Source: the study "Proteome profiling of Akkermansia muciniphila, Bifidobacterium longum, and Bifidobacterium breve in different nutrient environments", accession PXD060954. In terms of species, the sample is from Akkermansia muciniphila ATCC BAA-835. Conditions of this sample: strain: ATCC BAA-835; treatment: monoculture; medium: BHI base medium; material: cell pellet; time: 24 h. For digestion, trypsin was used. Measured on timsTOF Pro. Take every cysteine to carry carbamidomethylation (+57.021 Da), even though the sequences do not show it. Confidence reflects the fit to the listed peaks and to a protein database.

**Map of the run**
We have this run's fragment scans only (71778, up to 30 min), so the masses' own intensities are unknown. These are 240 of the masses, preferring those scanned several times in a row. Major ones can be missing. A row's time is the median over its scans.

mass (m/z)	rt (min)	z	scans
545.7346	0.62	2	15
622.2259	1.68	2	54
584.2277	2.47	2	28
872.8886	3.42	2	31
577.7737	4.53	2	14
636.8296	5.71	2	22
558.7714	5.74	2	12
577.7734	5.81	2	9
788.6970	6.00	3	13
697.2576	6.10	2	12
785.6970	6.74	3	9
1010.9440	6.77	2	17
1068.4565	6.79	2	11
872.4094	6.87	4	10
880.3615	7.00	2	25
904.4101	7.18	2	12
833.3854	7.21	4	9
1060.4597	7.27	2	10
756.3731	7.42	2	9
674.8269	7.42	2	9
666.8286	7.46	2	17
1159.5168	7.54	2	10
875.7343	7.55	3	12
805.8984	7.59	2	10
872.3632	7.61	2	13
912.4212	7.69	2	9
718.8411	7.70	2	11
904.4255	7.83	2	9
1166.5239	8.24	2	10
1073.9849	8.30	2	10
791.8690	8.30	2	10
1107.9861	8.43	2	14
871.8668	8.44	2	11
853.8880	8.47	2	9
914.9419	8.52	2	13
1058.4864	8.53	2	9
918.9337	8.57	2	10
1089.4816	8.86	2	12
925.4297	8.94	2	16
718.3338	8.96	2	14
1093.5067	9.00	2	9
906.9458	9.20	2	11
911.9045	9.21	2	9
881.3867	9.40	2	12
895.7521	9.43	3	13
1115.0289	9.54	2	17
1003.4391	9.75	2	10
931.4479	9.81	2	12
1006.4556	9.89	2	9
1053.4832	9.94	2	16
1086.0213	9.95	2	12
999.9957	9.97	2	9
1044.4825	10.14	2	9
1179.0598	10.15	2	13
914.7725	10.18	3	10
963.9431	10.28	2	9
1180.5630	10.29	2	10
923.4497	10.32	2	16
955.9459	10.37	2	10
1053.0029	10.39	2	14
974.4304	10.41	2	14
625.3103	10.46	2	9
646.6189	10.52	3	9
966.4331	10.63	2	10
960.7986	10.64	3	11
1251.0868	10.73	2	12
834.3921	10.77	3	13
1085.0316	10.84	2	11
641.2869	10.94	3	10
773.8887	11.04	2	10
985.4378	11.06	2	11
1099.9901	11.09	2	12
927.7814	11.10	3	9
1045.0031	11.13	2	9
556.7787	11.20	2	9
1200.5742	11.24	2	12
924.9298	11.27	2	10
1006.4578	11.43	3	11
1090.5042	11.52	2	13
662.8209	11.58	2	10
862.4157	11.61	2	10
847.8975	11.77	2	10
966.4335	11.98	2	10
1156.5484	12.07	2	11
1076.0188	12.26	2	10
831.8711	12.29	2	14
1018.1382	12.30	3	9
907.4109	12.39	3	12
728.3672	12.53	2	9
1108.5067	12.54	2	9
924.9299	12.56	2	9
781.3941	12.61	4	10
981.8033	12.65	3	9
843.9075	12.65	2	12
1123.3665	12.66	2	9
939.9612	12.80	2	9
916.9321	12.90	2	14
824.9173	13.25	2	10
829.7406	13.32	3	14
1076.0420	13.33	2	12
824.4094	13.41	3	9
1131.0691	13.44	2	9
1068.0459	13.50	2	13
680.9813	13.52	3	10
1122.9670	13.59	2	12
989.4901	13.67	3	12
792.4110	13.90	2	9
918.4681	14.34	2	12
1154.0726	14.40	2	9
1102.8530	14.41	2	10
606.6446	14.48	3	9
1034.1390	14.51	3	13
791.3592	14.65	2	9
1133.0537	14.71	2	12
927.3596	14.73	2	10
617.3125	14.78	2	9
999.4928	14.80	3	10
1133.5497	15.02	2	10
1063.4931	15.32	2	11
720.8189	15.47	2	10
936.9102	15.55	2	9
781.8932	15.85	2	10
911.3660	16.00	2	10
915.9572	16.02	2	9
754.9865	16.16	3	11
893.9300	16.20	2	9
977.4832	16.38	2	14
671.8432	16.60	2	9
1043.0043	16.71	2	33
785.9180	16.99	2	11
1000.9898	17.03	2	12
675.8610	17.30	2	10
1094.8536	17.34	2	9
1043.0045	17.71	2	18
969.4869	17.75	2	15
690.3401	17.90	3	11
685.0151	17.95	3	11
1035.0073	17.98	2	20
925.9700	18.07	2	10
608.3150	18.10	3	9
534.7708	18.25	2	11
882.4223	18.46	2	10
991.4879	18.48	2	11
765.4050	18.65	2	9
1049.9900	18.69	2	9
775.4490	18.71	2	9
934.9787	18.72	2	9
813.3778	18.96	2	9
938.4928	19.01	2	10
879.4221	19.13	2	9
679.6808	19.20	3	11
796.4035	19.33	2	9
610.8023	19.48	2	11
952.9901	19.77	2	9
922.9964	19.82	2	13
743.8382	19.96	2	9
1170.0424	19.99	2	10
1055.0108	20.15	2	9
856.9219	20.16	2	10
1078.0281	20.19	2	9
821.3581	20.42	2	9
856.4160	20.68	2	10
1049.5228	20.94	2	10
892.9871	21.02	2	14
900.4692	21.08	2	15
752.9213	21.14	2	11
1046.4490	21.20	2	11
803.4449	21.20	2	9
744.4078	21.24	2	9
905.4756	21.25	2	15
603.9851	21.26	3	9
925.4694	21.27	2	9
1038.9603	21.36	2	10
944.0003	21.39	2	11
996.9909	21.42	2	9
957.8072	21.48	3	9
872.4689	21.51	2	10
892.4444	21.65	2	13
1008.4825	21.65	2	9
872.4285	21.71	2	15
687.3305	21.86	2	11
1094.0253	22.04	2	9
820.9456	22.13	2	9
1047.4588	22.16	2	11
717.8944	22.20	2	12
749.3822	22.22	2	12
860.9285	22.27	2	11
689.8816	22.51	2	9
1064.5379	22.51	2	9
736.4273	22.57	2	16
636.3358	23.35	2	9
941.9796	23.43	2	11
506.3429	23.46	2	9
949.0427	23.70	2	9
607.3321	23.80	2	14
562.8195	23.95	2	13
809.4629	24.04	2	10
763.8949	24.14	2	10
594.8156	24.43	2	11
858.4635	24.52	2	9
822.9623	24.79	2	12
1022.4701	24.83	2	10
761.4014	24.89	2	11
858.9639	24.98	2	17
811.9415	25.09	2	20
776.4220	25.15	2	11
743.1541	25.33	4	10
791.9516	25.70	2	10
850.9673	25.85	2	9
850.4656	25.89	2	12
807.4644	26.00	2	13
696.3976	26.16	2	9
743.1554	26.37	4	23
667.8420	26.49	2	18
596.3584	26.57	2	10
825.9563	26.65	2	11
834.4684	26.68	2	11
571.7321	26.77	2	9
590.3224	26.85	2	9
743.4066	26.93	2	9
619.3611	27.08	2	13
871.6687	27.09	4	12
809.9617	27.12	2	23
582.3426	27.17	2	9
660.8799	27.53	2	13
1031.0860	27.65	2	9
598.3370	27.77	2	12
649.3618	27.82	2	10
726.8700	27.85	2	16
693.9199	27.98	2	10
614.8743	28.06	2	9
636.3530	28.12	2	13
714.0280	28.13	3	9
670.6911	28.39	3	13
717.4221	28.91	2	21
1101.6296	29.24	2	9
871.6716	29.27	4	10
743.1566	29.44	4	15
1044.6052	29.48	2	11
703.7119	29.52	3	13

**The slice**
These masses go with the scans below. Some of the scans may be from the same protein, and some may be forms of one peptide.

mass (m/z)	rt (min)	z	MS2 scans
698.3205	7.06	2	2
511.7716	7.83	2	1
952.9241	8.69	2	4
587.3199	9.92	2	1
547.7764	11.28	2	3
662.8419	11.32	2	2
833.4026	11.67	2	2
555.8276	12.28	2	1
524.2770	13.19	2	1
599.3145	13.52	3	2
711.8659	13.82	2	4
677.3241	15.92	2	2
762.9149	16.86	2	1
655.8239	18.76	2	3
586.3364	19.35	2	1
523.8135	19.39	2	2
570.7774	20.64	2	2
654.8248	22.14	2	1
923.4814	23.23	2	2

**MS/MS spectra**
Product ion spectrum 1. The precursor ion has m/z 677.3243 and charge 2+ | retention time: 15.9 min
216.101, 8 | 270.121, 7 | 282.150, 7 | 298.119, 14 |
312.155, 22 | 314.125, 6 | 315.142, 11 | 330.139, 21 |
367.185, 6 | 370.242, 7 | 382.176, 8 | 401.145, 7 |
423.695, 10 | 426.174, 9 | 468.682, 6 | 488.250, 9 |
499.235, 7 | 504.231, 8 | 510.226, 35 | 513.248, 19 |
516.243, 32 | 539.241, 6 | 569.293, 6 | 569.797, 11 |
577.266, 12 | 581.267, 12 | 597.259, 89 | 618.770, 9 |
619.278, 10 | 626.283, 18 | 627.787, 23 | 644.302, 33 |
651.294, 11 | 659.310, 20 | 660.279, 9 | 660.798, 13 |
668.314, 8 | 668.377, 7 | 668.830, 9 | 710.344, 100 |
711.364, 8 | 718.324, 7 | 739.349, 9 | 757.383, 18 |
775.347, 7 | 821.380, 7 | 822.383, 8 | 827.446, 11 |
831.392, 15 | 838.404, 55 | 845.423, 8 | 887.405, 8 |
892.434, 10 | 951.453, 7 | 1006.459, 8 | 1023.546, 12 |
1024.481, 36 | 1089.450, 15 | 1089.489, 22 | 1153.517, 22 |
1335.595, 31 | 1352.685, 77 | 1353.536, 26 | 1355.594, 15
Shortlist:
#1 VTEWQLSYDGR (0.99)
Protein: DNA topoisomerase (ATP-hydrolyzing) (Amuc_0128, B2ULS8)
Marked peaks: 312.16 -> b3-H2O, 315.14 -> int(WQ), 330.14 -> y3-NH3, 488.25 -> a4, 504.23 -> y8-NH3++, 510.23 -> y4, 516.24 -> b4, 577.27 -> y9++, 597.26 -> y5, 619.28 -> y10-NH3++, 626.28 -> b5-H2O, 627.79 -> y10++, 644.30 -> b5, 668.31 -> parent-H2O++, 710.34 -> y6, 757.38 -> b6, 821.38 -> y7-NH3, 822.38 -> y7-NH3 M+1, 838.40 -> y7, 1006.46 -> y8-H2O, 1024.48 -> y8, 1153.52 -> y9
Likely interfering peptide: KIQPSCIIWGAGHYGDAR, 3+, precursor 677.01. Ions: 370.24 -> b3, 581.27 -> y5, 718.32 -> y6, 775.35 -> y7

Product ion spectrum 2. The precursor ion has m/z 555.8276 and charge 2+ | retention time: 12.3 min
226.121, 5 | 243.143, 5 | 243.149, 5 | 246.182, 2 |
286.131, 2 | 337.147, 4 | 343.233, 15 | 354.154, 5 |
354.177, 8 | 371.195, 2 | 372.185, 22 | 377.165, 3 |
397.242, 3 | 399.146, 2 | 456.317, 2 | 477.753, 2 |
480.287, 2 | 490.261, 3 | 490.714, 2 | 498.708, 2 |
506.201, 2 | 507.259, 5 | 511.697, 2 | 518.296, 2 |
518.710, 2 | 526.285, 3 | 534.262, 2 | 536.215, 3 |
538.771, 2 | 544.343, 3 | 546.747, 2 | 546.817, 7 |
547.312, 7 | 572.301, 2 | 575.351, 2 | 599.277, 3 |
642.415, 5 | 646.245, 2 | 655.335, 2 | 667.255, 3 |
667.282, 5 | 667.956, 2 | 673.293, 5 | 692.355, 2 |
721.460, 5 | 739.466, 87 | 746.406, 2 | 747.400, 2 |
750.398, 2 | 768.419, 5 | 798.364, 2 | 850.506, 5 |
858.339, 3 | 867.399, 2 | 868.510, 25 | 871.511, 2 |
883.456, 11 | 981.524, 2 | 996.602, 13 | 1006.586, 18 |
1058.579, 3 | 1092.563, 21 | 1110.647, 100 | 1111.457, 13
Shortlist:
#1 NKEPVSLPVK (0.99)
Protein: DNA topoisomerase (ATP-hydrolyzing) (Amuc_0128, B2ULS8)
Marked peaks: 226.12 -> b2-NH3, 243.14 -> b2, 246.18 -> y2, 343.23 -> y3, 354.18 -> b3-H2O, 372.19 -> b3, 397.24 -> int(PVSL), 456.32 -> y4, 546.82 -> parent-H2O++, 547.31 -> parent-NH3++, 642.42 -> y6, 655.34 -> b6, 721.46 -> y7-H2O, 739.47 -> y7, 768.42 -> b7, 850.51 -> y8-H2O, 868.51 -> y8, 996.60 -> y9, 1110.65 -> parent

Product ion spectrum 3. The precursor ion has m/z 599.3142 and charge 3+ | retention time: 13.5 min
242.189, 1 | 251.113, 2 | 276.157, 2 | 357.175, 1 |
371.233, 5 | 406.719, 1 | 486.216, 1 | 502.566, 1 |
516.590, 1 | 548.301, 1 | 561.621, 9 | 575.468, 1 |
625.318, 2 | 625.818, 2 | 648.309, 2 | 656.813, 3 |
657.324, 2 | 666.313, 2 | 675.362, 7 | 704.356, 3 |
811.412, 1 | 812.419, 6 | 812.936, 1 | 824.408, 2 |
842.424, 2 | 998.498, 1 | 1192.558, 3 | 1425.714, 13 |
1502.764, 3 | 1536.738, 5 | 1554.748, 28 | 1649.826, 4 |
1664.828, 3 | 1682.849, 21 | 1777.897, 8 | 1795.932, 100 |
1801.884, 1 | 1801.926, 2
Shortlist:
#1 LKELNEAWHQASLEK (0.99)
Protein: DNA topoisomerase (ATP-hydrolyzing) (Amuc_0128, B2ULS8)
Marked peaks: 242.19 -> b2, 276.16 -> y2, 357.18 -> int(ELN), 371.23 -> b3, 406.72 -> y7++, 486.22 -> int(ELNE), 561.62 -> y14+++, 625.32 -> b10++, 625.82 -> b10++ M+1, 648.31 -> y11-NH3++, 656.81 -> y11++, 675.36 -> y6, 704.36 -> b12++, 812.42 -> y7, 998.50 -> y8, 1425.71 -> y12, 1502.76 -> b13-H2O, 1536.74 -> y13-H2O, 1554.75 -> y13, 1649.83 -> b14, 1664.83 -> y14-H2O, 1682.85 -> y14, 1795.93 -> parent

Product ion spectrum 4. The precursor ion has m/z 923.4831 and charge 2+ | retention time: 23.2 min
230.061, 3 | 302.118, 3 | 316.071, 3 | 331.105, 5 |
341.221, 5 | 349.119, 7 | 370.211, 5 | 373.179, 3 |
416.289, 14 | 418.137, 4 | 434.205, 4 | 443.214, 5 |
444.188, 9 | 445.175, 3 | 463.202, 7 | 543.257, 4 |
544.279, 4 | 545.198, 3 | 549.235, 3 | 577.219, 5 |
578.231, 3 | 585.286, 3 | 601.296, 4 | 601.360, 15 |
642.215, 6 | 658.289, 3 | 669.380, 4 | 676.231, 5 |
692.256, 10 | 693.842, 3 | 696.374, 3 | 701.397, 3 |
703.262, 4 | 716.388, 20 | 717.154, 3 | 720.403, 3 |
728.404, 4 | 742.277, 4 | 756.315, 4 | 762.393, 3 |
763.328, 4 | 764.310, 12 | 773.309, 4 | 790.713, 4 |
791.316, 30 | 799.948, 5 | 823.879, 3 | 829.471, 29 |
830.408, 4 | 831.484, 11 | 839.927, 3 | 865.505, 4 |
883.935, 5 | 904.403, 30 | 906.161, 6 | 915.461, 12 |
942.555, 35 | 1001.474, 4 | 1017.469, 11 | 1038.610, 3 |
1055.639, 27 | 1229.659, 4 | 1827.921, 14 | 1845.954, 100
Shortlist:
#1 CSTLDDVLIIDNAGVLK (0.99)
Protein: DNA topoisomerase (ATP-hydrolyzing) (Amuc_0128, B2ULS8)
Marked peaks: 230.06 -> b2-H2O, 331.11 -> b3-H2O, 349.12 -> b3, 416.29 -> y4, 443.21 -> int(LDDV), 444.19 -> b4-H2O, 577.22 -> b5, 601.36 -> y6, 692.26 -> b6, 716.39 -> y7, 763.33 -> a7, 773.31 -> b7-H2O, 791.32 -> b7, 799.95 -> y15++, 829.47 -> y8, 904.40 -> b8, 942.56 -> y9, 1017.47 -> b9, 1038.61 -> y10-NH3, 1055.64 -> y10, 1845.95 -> parent

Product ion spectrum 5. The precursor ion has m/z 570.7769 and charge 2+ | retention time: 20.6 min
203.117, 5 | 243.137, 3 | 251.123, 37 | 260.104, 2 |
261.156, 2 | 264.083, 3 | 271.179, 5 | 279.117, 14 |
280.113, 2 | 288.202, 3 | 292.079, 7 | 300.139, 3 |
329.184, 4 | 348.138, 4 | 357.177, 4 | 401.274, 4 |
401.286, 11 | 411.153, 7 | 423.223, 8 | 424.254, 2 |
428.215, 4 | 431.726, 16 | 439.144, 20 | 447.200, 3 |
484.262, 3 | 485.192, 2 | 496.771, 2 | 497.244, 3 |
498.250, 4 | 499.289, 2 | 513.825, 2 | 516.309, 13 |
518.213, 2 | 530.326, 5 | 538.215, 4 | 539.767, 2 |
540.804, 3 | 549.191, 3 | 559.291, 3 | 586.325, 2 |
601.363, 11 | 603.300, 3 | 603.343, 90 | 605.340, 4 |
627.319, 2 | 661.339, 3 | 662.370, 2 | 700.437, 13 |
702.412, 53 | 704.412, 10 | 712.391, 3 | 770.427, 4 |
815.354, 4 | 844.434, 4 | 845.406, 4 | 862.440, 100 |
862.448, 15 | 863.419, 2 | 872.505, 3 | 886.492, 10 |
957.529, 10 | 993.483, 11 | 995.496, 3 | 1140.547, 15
Shortlist:
#1 FMCVSDILR (0.99)
Protein: DNA topoisomerase (ATP-hydrolyzing) (Amuc_0128, B2ULS8)
Marked peaks: 251.12 -> a2, 260.10 -> int(CV), 264.08 -> int(MC-CO), 271.18 -> y2-NH3, 279.12 -> b2, 288.20 -> y2, 292.08 -> int(MC), 401.29 -> y3, 411.15 -> a3, 431.73 -> y7++, 439.14 -> b3, 497.24 -> y8++, 499.29 -> y4-NH3, 516.31 -> y4, 538.22 -> b4, 586.33 -> y5-NH3, 603.34 -> y5, 702.41 -> y6, 844.43 -> y7-H2O, 845.41 -> y7-NH3, 862.45 -> y7, 993.48 -> y8, 1140.55 -> parent
Likely interfering peptide: ALAGEVAELIR, 2+, precursor 571.33. Ions: 530.33 -> y4, 601.36 -> y5, 700.44 -> y6, 886.49 -> y8, 957.53 -> y9

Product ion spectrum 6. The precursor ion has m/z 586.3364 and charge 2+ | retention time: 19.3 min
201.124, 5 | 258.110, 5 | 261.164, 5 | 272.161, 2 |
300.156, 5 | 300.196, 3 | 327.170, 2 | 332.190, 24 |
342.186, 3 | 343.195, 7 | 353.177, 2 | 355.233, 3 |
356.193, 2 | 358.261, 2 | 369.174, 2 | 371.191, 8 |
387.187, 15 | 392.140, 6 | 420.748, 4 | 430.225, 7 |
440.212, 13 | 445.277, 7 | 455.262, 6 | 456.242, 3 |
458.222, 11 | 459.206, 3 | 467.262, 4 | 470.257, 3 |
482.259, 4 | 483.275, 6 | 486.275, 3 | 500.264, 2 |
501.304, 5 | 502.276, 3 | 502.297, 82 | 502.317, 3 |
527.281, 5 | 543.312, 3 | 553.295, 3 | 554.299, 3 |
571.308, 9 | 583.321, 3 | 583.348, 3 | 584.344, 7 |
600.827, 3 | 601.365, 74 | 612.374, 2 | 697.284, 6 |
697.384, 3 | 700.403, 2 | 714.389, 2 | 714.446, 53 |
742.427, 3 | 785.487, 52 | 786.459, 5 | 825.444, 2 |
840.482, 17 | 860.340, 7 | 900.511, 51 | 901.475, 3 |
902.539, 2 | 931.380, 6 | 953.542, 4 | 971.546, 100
Shortlist:
#1 SIADALVGLGQK (0.99)
Protein: DNA topoisomerase (ATP-hydrolyzing) (Amuc_0128, B2ULS8)
Marked peaks: 201.12 -> b2, 272.16 -> b3, 300.16 -> int(IAD), 332.19 -> y3, 356.19 -> int(GLGQ), 369.17 -> b4-H2O, 371.19 -> int(IADA), 387.19 -> b4, 440.21 -> b5-H2O, 445.28 -> y4, 458.22 -> b5, 486.28 -> y10++, 502.30 -> y5, 543.31 -> a6, 553.30 -> b6-H2O, 571.31 -> b6, 584.34 -> y6-NH3, 601.37 -> y6, 714.45 -> y7, 785.49 -> y8, 840.48 -> b9, 900.51 -> y9, 953.54 -> y10-H2O, 971.55 -> y10

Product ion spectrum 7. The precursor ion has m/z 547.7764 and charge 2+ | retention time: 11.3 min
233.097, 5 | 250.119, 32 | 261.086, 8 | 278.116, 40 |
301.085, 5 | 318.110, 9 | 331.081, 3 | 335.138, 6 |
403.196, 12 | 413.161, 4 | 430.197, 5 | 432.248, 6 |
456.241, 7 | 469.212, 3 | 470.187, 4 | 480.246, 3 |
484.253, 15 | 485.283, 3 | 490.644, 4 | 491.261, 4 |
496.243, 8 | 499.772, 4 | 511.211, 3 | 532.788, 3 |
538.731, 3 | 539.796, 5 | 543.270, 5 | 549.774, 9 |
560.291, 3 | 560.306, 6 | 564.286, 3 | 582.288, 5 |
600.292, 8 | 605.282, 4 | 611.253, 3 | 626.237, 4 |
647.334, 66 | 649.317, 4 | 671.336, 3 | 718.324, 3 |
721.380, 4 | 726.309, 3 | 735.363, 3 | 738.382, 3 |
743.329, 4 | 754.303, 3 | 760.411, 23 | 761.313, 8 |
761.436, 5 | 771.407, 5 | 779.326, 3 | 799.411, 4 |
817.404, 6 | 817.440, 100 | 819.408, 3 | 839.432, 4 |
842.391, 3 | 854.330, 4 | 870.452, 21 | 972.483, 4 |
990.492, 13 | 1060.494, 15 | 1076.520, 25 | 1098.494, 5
Shortlist:
#1 NYGLSQDVAK (0.99)
Protein: histidine kinase (Amuc_0858, B2UQF6)
Marked peaks: 250.12 -> a2, 261.09 -> b2-NH3, 278.12 -> b2, 318.11 -> b3-NH3, 335.14 -> b3, 430.20 -> int(SQDV), 432.25 -> y4, 543.27 -> y5-NH3, 560.31 -> y5, 647.33 -> y6, 760.41 -> y7, 761.31 -> b7-NH3, 817.44 -> y8

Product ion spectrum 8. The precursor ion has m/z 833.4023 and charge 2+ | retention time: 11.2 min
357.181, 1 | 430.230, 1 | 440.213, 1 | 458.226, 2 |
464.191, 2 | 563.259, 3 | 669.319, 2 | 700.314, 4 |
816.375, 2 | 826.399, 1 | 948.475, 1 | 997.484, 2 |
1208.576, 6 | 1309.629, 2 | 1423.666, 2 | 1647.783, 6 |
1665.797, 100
Shortlist:
#1 IENTPNPSIHVECR (0.99)
Protein: histidine kinase (Amuc_0858, B2UQF6)
Marked peaks: 357.18 -> b3, 430.23 -> a4, 440.21 -> b4-H2O, 458.23 -> b4, 464.19 -> y3, 563.26 -> y4, 669.32 -> b6, 700.31 -> y5, 948.48 -> b9-H2O, 997.48 -> y8, 1208.58 -> y10, 1309.63 -> y11, 1423.67 -> y12, 1665.80 -> parent

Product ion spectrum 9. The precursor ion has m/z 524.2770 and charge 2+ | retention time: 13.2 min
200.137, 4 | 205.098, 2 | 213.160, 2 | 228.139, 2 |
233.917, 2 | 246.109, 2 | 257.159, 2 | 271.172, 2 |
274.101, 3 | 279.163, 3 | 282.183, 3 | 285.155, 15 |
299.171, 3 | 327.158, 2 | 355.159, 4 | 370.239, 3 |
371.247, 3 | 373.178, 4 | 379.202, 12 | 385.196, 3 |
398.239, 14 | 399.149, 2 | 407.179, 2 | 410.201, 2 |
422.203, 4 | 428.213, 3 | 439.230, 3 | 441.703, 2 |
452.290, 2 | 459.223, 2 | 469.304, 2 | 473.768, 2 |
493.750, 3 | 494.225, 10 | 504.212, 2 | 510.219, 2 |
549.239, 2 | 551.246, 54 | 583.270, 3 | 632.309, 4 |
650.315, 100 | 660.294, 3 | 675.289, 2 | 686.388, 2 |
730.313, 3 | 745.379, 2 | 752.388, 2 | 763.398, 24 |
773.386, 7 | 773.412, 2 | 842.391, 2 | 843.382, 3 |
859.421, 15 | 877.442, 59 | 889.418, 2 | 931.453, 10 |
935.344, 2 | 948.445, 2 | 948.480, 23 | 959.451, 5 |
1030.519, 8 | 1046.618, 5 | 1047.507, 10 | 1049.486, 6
Shortlist:
#1 VANIVGDTMK (0.99)
Protein: DNA topoisomerase (ATP-hydrolyzing) (Amuc_0128, B2ULS8)
Marked peaks: 213.16 -> int(IV), 257.16 -> a3, 274.10 -> int(GDT), 285.16 -> b3, 299.17 -> int(ANI), 379.20 -> y3, 398.24 -> b4, 494.23 -> y4, 551.25 -> y5, 632.31 -> y6-H2O, 650.32 -> y6, 752.39 -> b8-H2O, 763.40 -> y7, 877.44 -> y8, 931.45 -> y9-NH3, 948.48 -> y9

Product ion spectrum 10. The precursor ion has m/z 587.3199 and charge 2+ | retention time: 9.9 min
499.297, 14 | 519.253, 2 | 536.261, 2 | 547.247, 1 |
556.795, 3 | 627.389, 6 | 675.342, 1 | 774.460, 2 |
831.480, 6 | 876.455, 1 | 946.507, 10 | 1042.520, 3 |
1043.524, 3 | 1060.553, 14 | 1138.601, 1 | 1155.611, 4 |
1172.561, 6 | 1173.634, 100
Shortlist:
#1 INDGFKPVQR (0.99)
Protein: DNA topoisomerase (ATP-hydrolyzing) (Amuc_0128, B2ULS8)
Marked peaks: 499.30 -> y4, 519.25 -> a5, 547.25 -> b5, 627.39 -> y5, 675.34 -> b6, 774.46 -> y6, 831.48 -> y7, 946.51 -> y8, 1043.52 -> y9-NH3, 1060.55 -> y9, 1173.63 -> parent

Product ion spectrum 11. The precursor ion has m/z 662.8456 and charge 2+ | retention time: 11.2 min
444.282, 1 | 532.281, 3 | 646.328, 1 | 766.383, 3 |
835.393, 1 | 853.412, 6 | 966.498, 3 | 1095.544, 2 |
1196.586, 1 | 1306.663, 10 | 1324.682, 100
Shortlist:
#1 KTEISSFGSVNR (0.99)
Protein: DNA topoisomerase (ATP-hydrolyzing) (Amuc_0128, B2ULS8)
Marked peaks: 532.28 -> y5, 766.38 -> y7, 853.41 -> y8, 966.50 -> y9, 1095.54 -> y10, 1196.59 -> y11, 1324.68 -> parent

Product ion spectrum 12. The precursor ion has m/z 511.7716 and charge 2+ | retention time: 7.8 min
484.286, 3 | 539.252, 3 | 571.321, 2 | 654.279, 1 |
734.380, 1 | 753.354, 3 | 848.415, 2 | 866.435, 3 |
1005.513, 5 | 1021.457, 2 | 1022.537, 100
Shortlist:
#1 RIVDSYGGR (0.90)
Protein: histidine kinase (Amuc_0858, B2UQF6)
Marked peaks: 484.29 -> b4, 539.25 -> y5, 571.32 -> b5, 654.28 -> y6, 734.38 -> b6, 753.35 -> y7, 848.42 -> b8, 866.44 -> y8, 1022.54 -> parent

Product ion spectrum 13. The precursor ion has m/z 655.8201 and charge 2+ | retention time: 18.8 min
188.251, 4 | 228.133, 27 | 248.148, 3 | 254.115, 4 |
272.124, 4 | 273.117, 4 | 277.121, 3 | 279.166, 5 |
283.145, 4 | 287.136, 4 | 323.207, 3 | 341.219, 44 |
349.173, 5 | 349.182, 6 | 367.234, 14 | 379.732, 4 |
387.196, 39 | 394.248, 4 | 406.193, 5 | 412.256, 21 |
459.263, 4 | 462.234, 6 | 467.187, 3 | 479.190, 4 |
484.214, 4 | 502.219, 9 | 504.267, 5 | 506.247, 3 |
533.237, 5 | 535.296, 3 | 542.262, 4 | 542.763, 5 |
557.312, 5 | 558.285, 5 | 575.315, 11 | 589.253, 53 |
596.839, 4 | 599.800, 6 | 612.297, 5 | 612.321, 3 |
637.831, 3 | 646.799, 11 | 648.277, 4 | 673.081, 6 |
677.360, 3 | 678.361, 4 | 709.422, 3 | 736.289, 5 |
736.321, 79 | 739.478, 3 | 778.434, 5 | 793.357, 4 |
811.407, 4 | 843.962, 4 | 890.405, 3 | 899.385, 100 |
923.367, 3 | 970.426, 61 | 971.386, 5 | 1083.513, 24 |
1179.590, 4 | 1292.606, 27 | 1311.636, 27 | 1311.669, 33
Shortlist:
#1 INLAYFSDPDR (0.99)
Protein: histidine kinase (Amuc_0858, B2UQF6)
Marked peaks: 228.13 -> b2, 273.12 -> y2-NH3, 323.21 -> b3-H2O, 341.22 -> b3, 387.20 -> y3, 394.25 -> b4-H2O, 412.26 -> b4, 462.23 -> int(NLAY), 484.21 -> y4-H2O, 502.22 -> y4, 542.26 -> y9++, 542.76 -> y9++ M+1, 557.31 -> b5-H2O, 558.29 -> b5-NH3, 575.32 -> b5, 589.25 -> y5, 736.32 -> y6, 899.39 -> y7, 970.43 -> y8, 1083.51 -> y9

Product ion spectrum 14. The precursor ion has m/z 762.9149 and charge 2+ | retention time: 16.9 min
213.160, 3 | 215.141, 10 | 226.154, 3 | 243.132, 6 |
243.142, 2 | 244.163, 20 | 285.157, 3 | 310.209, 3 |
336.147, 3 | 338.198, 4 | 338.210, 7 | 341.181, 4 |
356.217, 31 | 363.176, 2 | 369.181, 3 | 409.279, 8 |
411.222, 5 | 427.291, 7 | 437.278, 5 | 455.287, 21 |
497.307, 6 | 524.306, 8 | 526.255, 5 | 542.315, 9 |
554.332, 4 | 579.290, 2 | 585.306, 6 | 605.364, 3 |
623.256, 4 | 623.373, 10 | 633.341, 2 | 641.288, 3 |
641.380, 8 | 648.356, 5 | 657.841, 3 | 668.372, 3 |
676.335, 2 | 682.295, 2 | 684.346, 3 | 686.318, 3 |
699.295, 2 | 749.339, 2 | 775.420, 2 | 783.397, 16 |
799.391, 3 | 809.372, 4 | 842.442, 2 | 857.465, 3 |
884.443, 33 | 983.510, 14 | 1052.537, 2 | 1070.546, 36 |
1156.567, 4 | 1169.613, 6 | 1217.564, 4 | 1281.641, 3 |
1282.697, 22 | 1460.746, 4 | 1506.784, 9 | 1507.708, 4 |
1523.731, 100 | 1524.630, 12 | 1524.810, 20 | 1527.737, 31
Shortlist:
#1 EILVSVTDNGPGVPK (0.99)
Protein: histidine kinase (Amuc_0858, B2UQF6)
Marked peaks: 213.16 -> int(LV), 215.14 -> a2, 226.15 -> y2-H2O, 243.13 -> b2, 244.16 -> y2, 338.21 -> b3-H2O, 356.22 -> b3, 427.29 -> a4, 437.28 -> b4-H2O, 455.29 -> b4, 497.31 -> y5, 524.31 -> b5-H2O, 542.32 -> b5, 554.33 -> y6, 585.31 -> y12++, 623.37 -> b6-H2O, 633.34 -> y13-NH3++, 641.38 -> b6, 668.37 -> y7, 783.40 -> y8, 857.47 -> b8, 884.44 -> y9, 983.51 -> y10, 1052.54 -> y11-H2O, 1070.55 -> y11, 1169.61 -> y12, 1282.70 -> y13

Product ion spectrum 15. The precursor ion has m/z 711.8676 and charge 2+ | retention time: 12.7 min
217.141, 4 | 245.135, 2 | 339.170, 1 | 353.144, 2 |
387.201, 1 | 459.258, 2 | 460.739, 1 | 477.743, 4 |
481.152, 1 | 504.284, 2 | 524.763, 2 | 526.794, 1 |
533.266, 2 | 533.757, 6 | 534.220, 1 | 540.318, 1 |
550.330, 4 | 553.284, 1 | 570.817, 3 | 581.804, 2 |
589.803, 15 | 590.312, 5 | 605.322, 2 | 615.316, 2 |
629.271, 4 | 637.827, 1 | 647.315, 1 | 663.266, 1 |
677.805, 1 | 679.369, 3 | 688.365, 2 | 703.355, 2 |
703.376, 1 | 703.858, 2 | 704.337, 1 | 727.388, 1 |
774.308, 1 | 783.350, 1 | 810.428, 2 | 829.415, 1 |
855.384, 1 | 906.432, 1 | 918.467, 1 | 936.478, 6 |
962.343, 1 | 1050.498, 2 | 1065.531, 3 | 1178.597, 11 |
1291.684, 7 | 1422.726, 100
Shortlist:
#1 MIIEQEEFQKK (0.99)
Protein: histidine kinase (Amuc_0858, B2UQF6)
Marked peaks: 217.14 -> a2, 245.14 -> b2, 533.27 -> y8++, 534.22 -> int(QEEF), 550.33 -> y4, 589.80 -> y9++, 615.32 -> b5, 637.83 -> y10-NH3++, 679.37 -> y5, 703.36 -> parent-NH3++, 703.86 -> parent-NH3++ M+1, 855.38 -> b7-H2O, 918.47 -> y7-H2O, 936.48 -> y7, 1065.53 -> y8, 1178.60 -> y9, 1291.68 -> y10, 1422.73 -> parent

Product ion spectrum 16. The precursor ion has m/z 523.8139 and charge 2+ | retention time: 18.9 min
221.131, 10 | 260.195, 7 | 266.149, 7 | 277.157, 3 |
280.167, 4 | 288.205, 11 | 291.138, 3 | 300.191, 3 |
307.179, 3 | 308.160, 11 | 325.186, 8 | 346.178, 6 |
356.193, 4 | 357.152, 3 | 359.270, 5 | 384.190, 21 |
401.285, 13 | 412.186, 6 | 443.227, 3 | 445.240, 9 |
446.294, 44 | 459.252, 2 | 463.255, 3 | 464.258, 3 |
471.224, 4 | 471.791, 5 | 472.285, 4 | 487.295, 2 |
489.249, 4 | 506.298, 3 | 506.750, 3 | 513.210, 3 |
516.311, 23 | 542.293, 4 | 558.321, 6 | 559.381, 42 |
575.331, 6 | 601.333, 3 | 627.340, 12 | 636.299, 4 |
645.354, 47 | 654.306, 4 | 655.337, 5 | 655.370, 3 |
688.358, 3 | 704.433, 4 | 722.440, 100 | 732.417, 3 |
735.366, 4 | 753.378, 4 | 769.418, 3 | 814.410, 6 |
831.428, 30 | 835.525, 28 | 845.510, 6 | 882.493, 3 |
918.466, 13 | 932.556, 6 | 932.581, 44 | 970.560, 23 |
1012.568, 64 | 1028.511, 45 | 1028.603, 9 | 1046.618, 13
Shortlist:
#1 NPLYISVIK (0.99)
Protein: DNA topoisomerase (ATP-hydrolyzing) (Amuc_0128, B2ULS8)
Marked peaks: 260.20 -> y2, 300.19 -> int(ISV), 307.18 -> b3-H2O, 308.16 -> b3-NH3, 325.19 -> b3, 359.27 -> y3, 446.29 -> y4, 463.26 -> int(YISV), 471.22 -> b4-NH3, 559.38 -> y5, 601.33 -> b5, 688.36 -> b6, 704.43 -> y6-H2O, 722.44 -> y6, 769.42 -> b7-H2O, 835.53 -> y7, 882.49 -> b8-H2O, 932.58 -> y8, 1046.62 -> parent
Likely interfering peptide: QSWEDLIR, 2+, precursor 523.76. Ions: 401.29 -> y3, 516.31 -> y4, 645.35 -> y5, 831.43 -> y6, 918.47 -> y7

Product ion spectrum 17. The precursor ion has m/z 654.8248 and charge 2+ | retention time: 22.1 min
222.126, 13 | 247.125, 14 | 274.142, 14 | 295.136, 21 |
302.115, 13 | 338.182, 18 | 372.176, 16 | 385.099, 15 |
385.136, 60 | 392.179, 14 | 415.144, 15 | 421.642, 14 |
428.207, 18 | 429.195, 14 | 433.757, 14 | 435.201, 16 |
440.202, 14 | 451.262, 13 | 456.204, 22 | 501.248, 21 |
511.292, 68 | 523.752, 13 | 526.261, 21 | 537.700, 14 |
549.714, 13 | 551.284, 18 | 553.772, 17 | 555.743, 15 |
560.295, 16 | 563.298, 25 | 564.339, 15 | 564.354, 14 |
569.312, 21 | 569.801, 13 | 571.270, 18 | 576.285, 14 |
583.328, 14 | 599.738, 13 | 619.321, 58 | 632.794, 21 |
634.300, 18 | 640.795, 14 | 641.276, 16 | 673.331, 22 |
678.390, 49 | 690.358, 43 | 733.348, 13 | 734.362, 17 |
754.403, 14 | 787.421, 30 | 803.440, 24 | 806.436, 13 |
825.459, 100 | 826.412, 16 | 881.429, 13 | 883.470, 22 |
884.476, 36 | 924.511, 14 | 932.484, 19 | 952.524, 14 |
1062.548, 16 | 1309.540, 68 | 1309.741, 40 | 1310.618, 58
Shortlist:
#1 GDDPVFNLIYR (0.90)
Protein: DNA topoisomerase (ATP-hydrolyzing) (Amuc_0128, B2ULS8)
Marked peaks: 338.18 -> y2, 385.14 -> b4, 451.26 -> y3, 511.29 -> y8++, 560.30 -> y9-NH3++, 564.35 -> y4, 678.39 -> y5, 825.46 -> y6
Likely interfering peptide: TFEELAAIMER, 2+, precursor 655.33. Ions: 435.20 -> y3, 619.32 -> y5, 690.36 -> y6, 803.44 -> y7, 932.48 -> y8

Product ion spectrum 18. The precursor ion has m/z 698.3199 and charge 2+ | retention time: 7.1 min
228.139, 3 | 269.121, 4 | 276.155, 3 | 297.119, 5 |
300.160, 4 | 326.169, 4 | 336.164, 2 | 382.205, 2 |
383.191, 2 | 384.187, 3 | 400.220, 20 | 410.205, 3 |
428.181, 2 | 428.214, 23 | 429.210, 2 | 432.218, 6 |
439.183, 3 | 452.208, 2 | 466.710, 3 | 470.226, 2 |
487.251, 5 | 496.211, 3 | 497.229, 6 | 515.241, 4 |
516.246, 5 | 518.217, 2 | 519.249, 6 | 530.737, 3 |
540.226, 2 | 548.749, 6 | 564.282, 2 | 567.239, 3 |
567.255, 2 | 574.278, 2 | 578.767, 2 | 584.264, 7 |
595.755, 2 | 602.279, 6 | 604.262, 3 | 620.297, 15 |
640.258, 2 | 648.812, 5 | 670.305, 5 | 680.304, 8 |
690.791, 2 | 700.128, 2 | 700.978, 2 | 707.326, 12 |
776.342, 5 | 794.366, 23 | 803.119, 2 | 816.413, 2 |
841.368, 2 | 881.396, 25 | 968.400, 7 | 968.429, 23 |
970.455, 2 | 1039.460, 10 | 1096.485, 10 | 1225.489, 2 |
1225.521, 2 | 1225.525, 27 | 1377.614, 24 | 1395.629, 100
Shortlist:
#1 GLEGASSSSTSEQR (0.99)
Protein: histidine kinase (Amuc_0858, B2UQF6)
Marked peaks: 300.16 -> b3, 400.22 -> a5, 410.21 -> b5-H2O, 428.21 -> b5, 432.22 -> y3, 487.25 -> a6, 497.23 -> b6-H2O, 515.24 -> b6, 519.25 -> y4, 540.23 -> y11-NH3++, 548.75 -> y11++, 574.28 -> a7, 584.26 -> b7-H2O, 602.28 -> b7, 604.26 -> y12-H2O++, 620.30 -> y5, 707.33 -> y6, 776.34 -> b9, 794.37 -> y7, 881.40 -> y8, 968.43 -> y9, 1039.46 -> y10, 1096.49 -> y11, 1225.53 -> y12, 1395.63 -> parent

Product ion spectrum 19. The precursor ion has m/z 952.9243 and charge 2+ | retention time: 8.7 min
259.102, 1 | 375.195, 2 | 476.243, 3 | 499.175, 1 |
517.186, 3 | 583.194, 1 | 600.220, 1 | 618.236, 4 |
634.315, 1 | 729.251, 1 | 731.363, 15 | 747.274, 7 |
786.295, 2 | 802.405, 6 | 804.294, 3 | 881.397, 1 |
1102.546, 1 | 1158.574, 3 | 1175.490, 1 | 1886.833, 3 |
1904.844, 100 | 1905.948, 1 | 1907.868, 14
Shortlist:
#1 SGNEETEGPTTAPSATAER (0.99)
Protein: DNA topoisomerase (ATP-hydrolyzing) (Amuc_0128, B2ULS8)
Marked peaks: 259.10 -> b3, 375.20 -> y3, 476.24 -> y4, 499.18 -> b5-H2O, 517.19 -> b5, 600.22 -> b6-H2O, 618.24 -> b6, 634.32 -> y6, 729.25 -> b7-H2O, 731.36 -> y7, 747.27 -> b7, 786.30 -> b8-H2O, 802.41 -> y8, 804.29 -> b8, 1158.57 -> y12, 1904.84 -> parent

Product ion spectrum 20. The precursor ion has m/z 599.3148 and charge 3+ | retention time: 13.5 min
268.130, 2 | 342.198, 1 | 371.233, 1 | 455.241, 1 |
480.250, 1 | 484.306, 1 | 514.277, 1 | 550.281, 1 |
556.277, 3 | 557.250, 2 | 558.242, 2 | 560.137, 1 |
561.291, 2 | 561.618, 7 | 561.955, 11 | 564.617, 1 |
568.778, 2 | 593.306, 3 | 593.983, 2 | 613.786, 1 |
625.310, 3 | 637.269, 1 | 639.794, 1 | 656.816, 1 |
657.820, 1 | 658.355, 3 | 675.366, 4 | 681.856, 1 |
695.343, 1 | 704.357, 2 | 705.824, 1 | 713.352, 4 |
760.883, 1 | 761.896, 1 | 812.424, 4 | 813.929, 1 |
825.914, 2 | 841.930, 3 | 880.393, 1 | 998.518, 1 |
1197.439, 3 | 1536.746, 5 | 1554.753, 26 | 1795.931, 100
The same precursor as scan 3 and at about the same time. Shared peaks include that scan's b10++, b12++, y6, y7, y8, y11++, y13 and y14+++.
Shortlist:
#1 LKELNEAWHQASLEK (0.99)
Protein: DNA topoisomerase (ATP-hydrolyzing) (Amuc_0128, B2ULS8)
Marked peaks: 371.23 -> b3, 484.31 -> b4, 561.29 -> b9++, 561.62 -> y14+++, 561.96 -> y14+++ M+1, 593.31 -> parent-H2O+++, 625.31 -> b10++, 656.82 -> y11++, 675.37 -> y6, 695.34 -> b12-H2O++, 704.36 -> b12++, 713.35 -> y12++, 760.88 -> b13++, 812.42 -> y7, 841.93 -> y14++, 998.52 -> y8, 1536.75 -> y13-H2O, 1554.75 -> y13, 1795.93 -> parent

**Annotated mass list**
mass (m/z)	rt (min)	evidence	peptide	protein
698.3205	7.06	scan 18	GLEGASSSSTSEQR	histidine kinase (B2UQF6)
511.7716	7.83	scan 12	RIVDSYGGR	histidine kinase (B2UQF6)
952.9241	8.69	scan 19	SGNEETEGPTTAPSATAER	DNA topoisomerase (ATP-hydrolyzing) (B2ULS8)
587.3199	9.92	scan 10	INDGFKPVQR	DNA topoisomerase (ATP-hydrolyzing) (B2ULS8)
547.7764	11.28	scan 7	NYGLSQDVAK	histidine kinase (B2UQF6)
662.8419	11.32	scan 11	KTEISSFGSVNR	DNA topoisomerase (ATP-hydrolyzing) (B2ULS8)
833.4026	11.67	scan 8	IENTPNPSIHVECR	histidine kinase (B2UQF6)
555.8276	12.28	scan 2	NKEPVSLPVK	DNA topoisomerase (ATP-hydrolyzing) (B2ULS8)
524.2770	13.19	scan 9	VANIVGDTMK	DNA topoisomerase (ATP-hydrolyzing) (B2ULS8)
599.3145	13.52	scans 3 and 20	LKELNEAWHQASLEK	DNA topoisomerase (ATP-hydrolyzing) (B2ULS8)
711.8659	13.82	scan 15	MIIEQEEFQKK	histidine kinase (B2UQF6)
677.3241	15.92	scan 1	VTEWQLSYDGR	DNA topoisomerase (ATP-hydrolyzing) (B2ULS8)
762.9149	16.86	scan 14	EILVSVTDNGPGVPK	histidine kinase (B2UQF6)
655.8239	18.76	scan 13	INLAYFSDPDR	histidine kinase (B2UQF6)
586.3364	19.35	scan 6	SIADALVGLGQK	DNA topoisomerase (ATP-hydrolyzing) (B2ULS8)
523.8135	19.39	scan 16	NPLYISVIK	DNA topoisomerase (ATP-hydrolyzing) (B2ULS8)
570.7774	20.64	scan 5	FMCVSDILR	DNA topoisomerase (ATP-hydrolyzing) (B2ULS8)
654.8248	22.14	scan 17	GDDPVFNLIYR	DNA topoisomerase (ATP-hydrolyzing) (B2ULS8)
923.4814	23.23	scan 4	CSTLDDVLIIDNAGVLK	DNA topoisomerase (ATP-hydrolyzing) (B2ULS8)

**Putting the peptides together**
- Scans 1, 2, 3, 4, 5, 6, 9, 10, 11, 16, 17, 19 and 20: 12 peptides of DNA topoisomerase (ATP-hydrolyzing) (Amuc_0128, B2ULS8). These scans cover residues 22-31, 48-57, 65-76, 118-138, 303-311, 329-343, 449-460, 491-507, 520-528, 530-540 and 642-660 of its 697 residues.
- Scans 7, 8, 12, 13, 14, 15 and 18: 7 peptides of histidine kinase (Amuc_0858, B2UQF6). These scans cover residues 1-11, 15-25, 216-229, 238-247, 373-386, 402-416 and 447-455 of its 480 residues.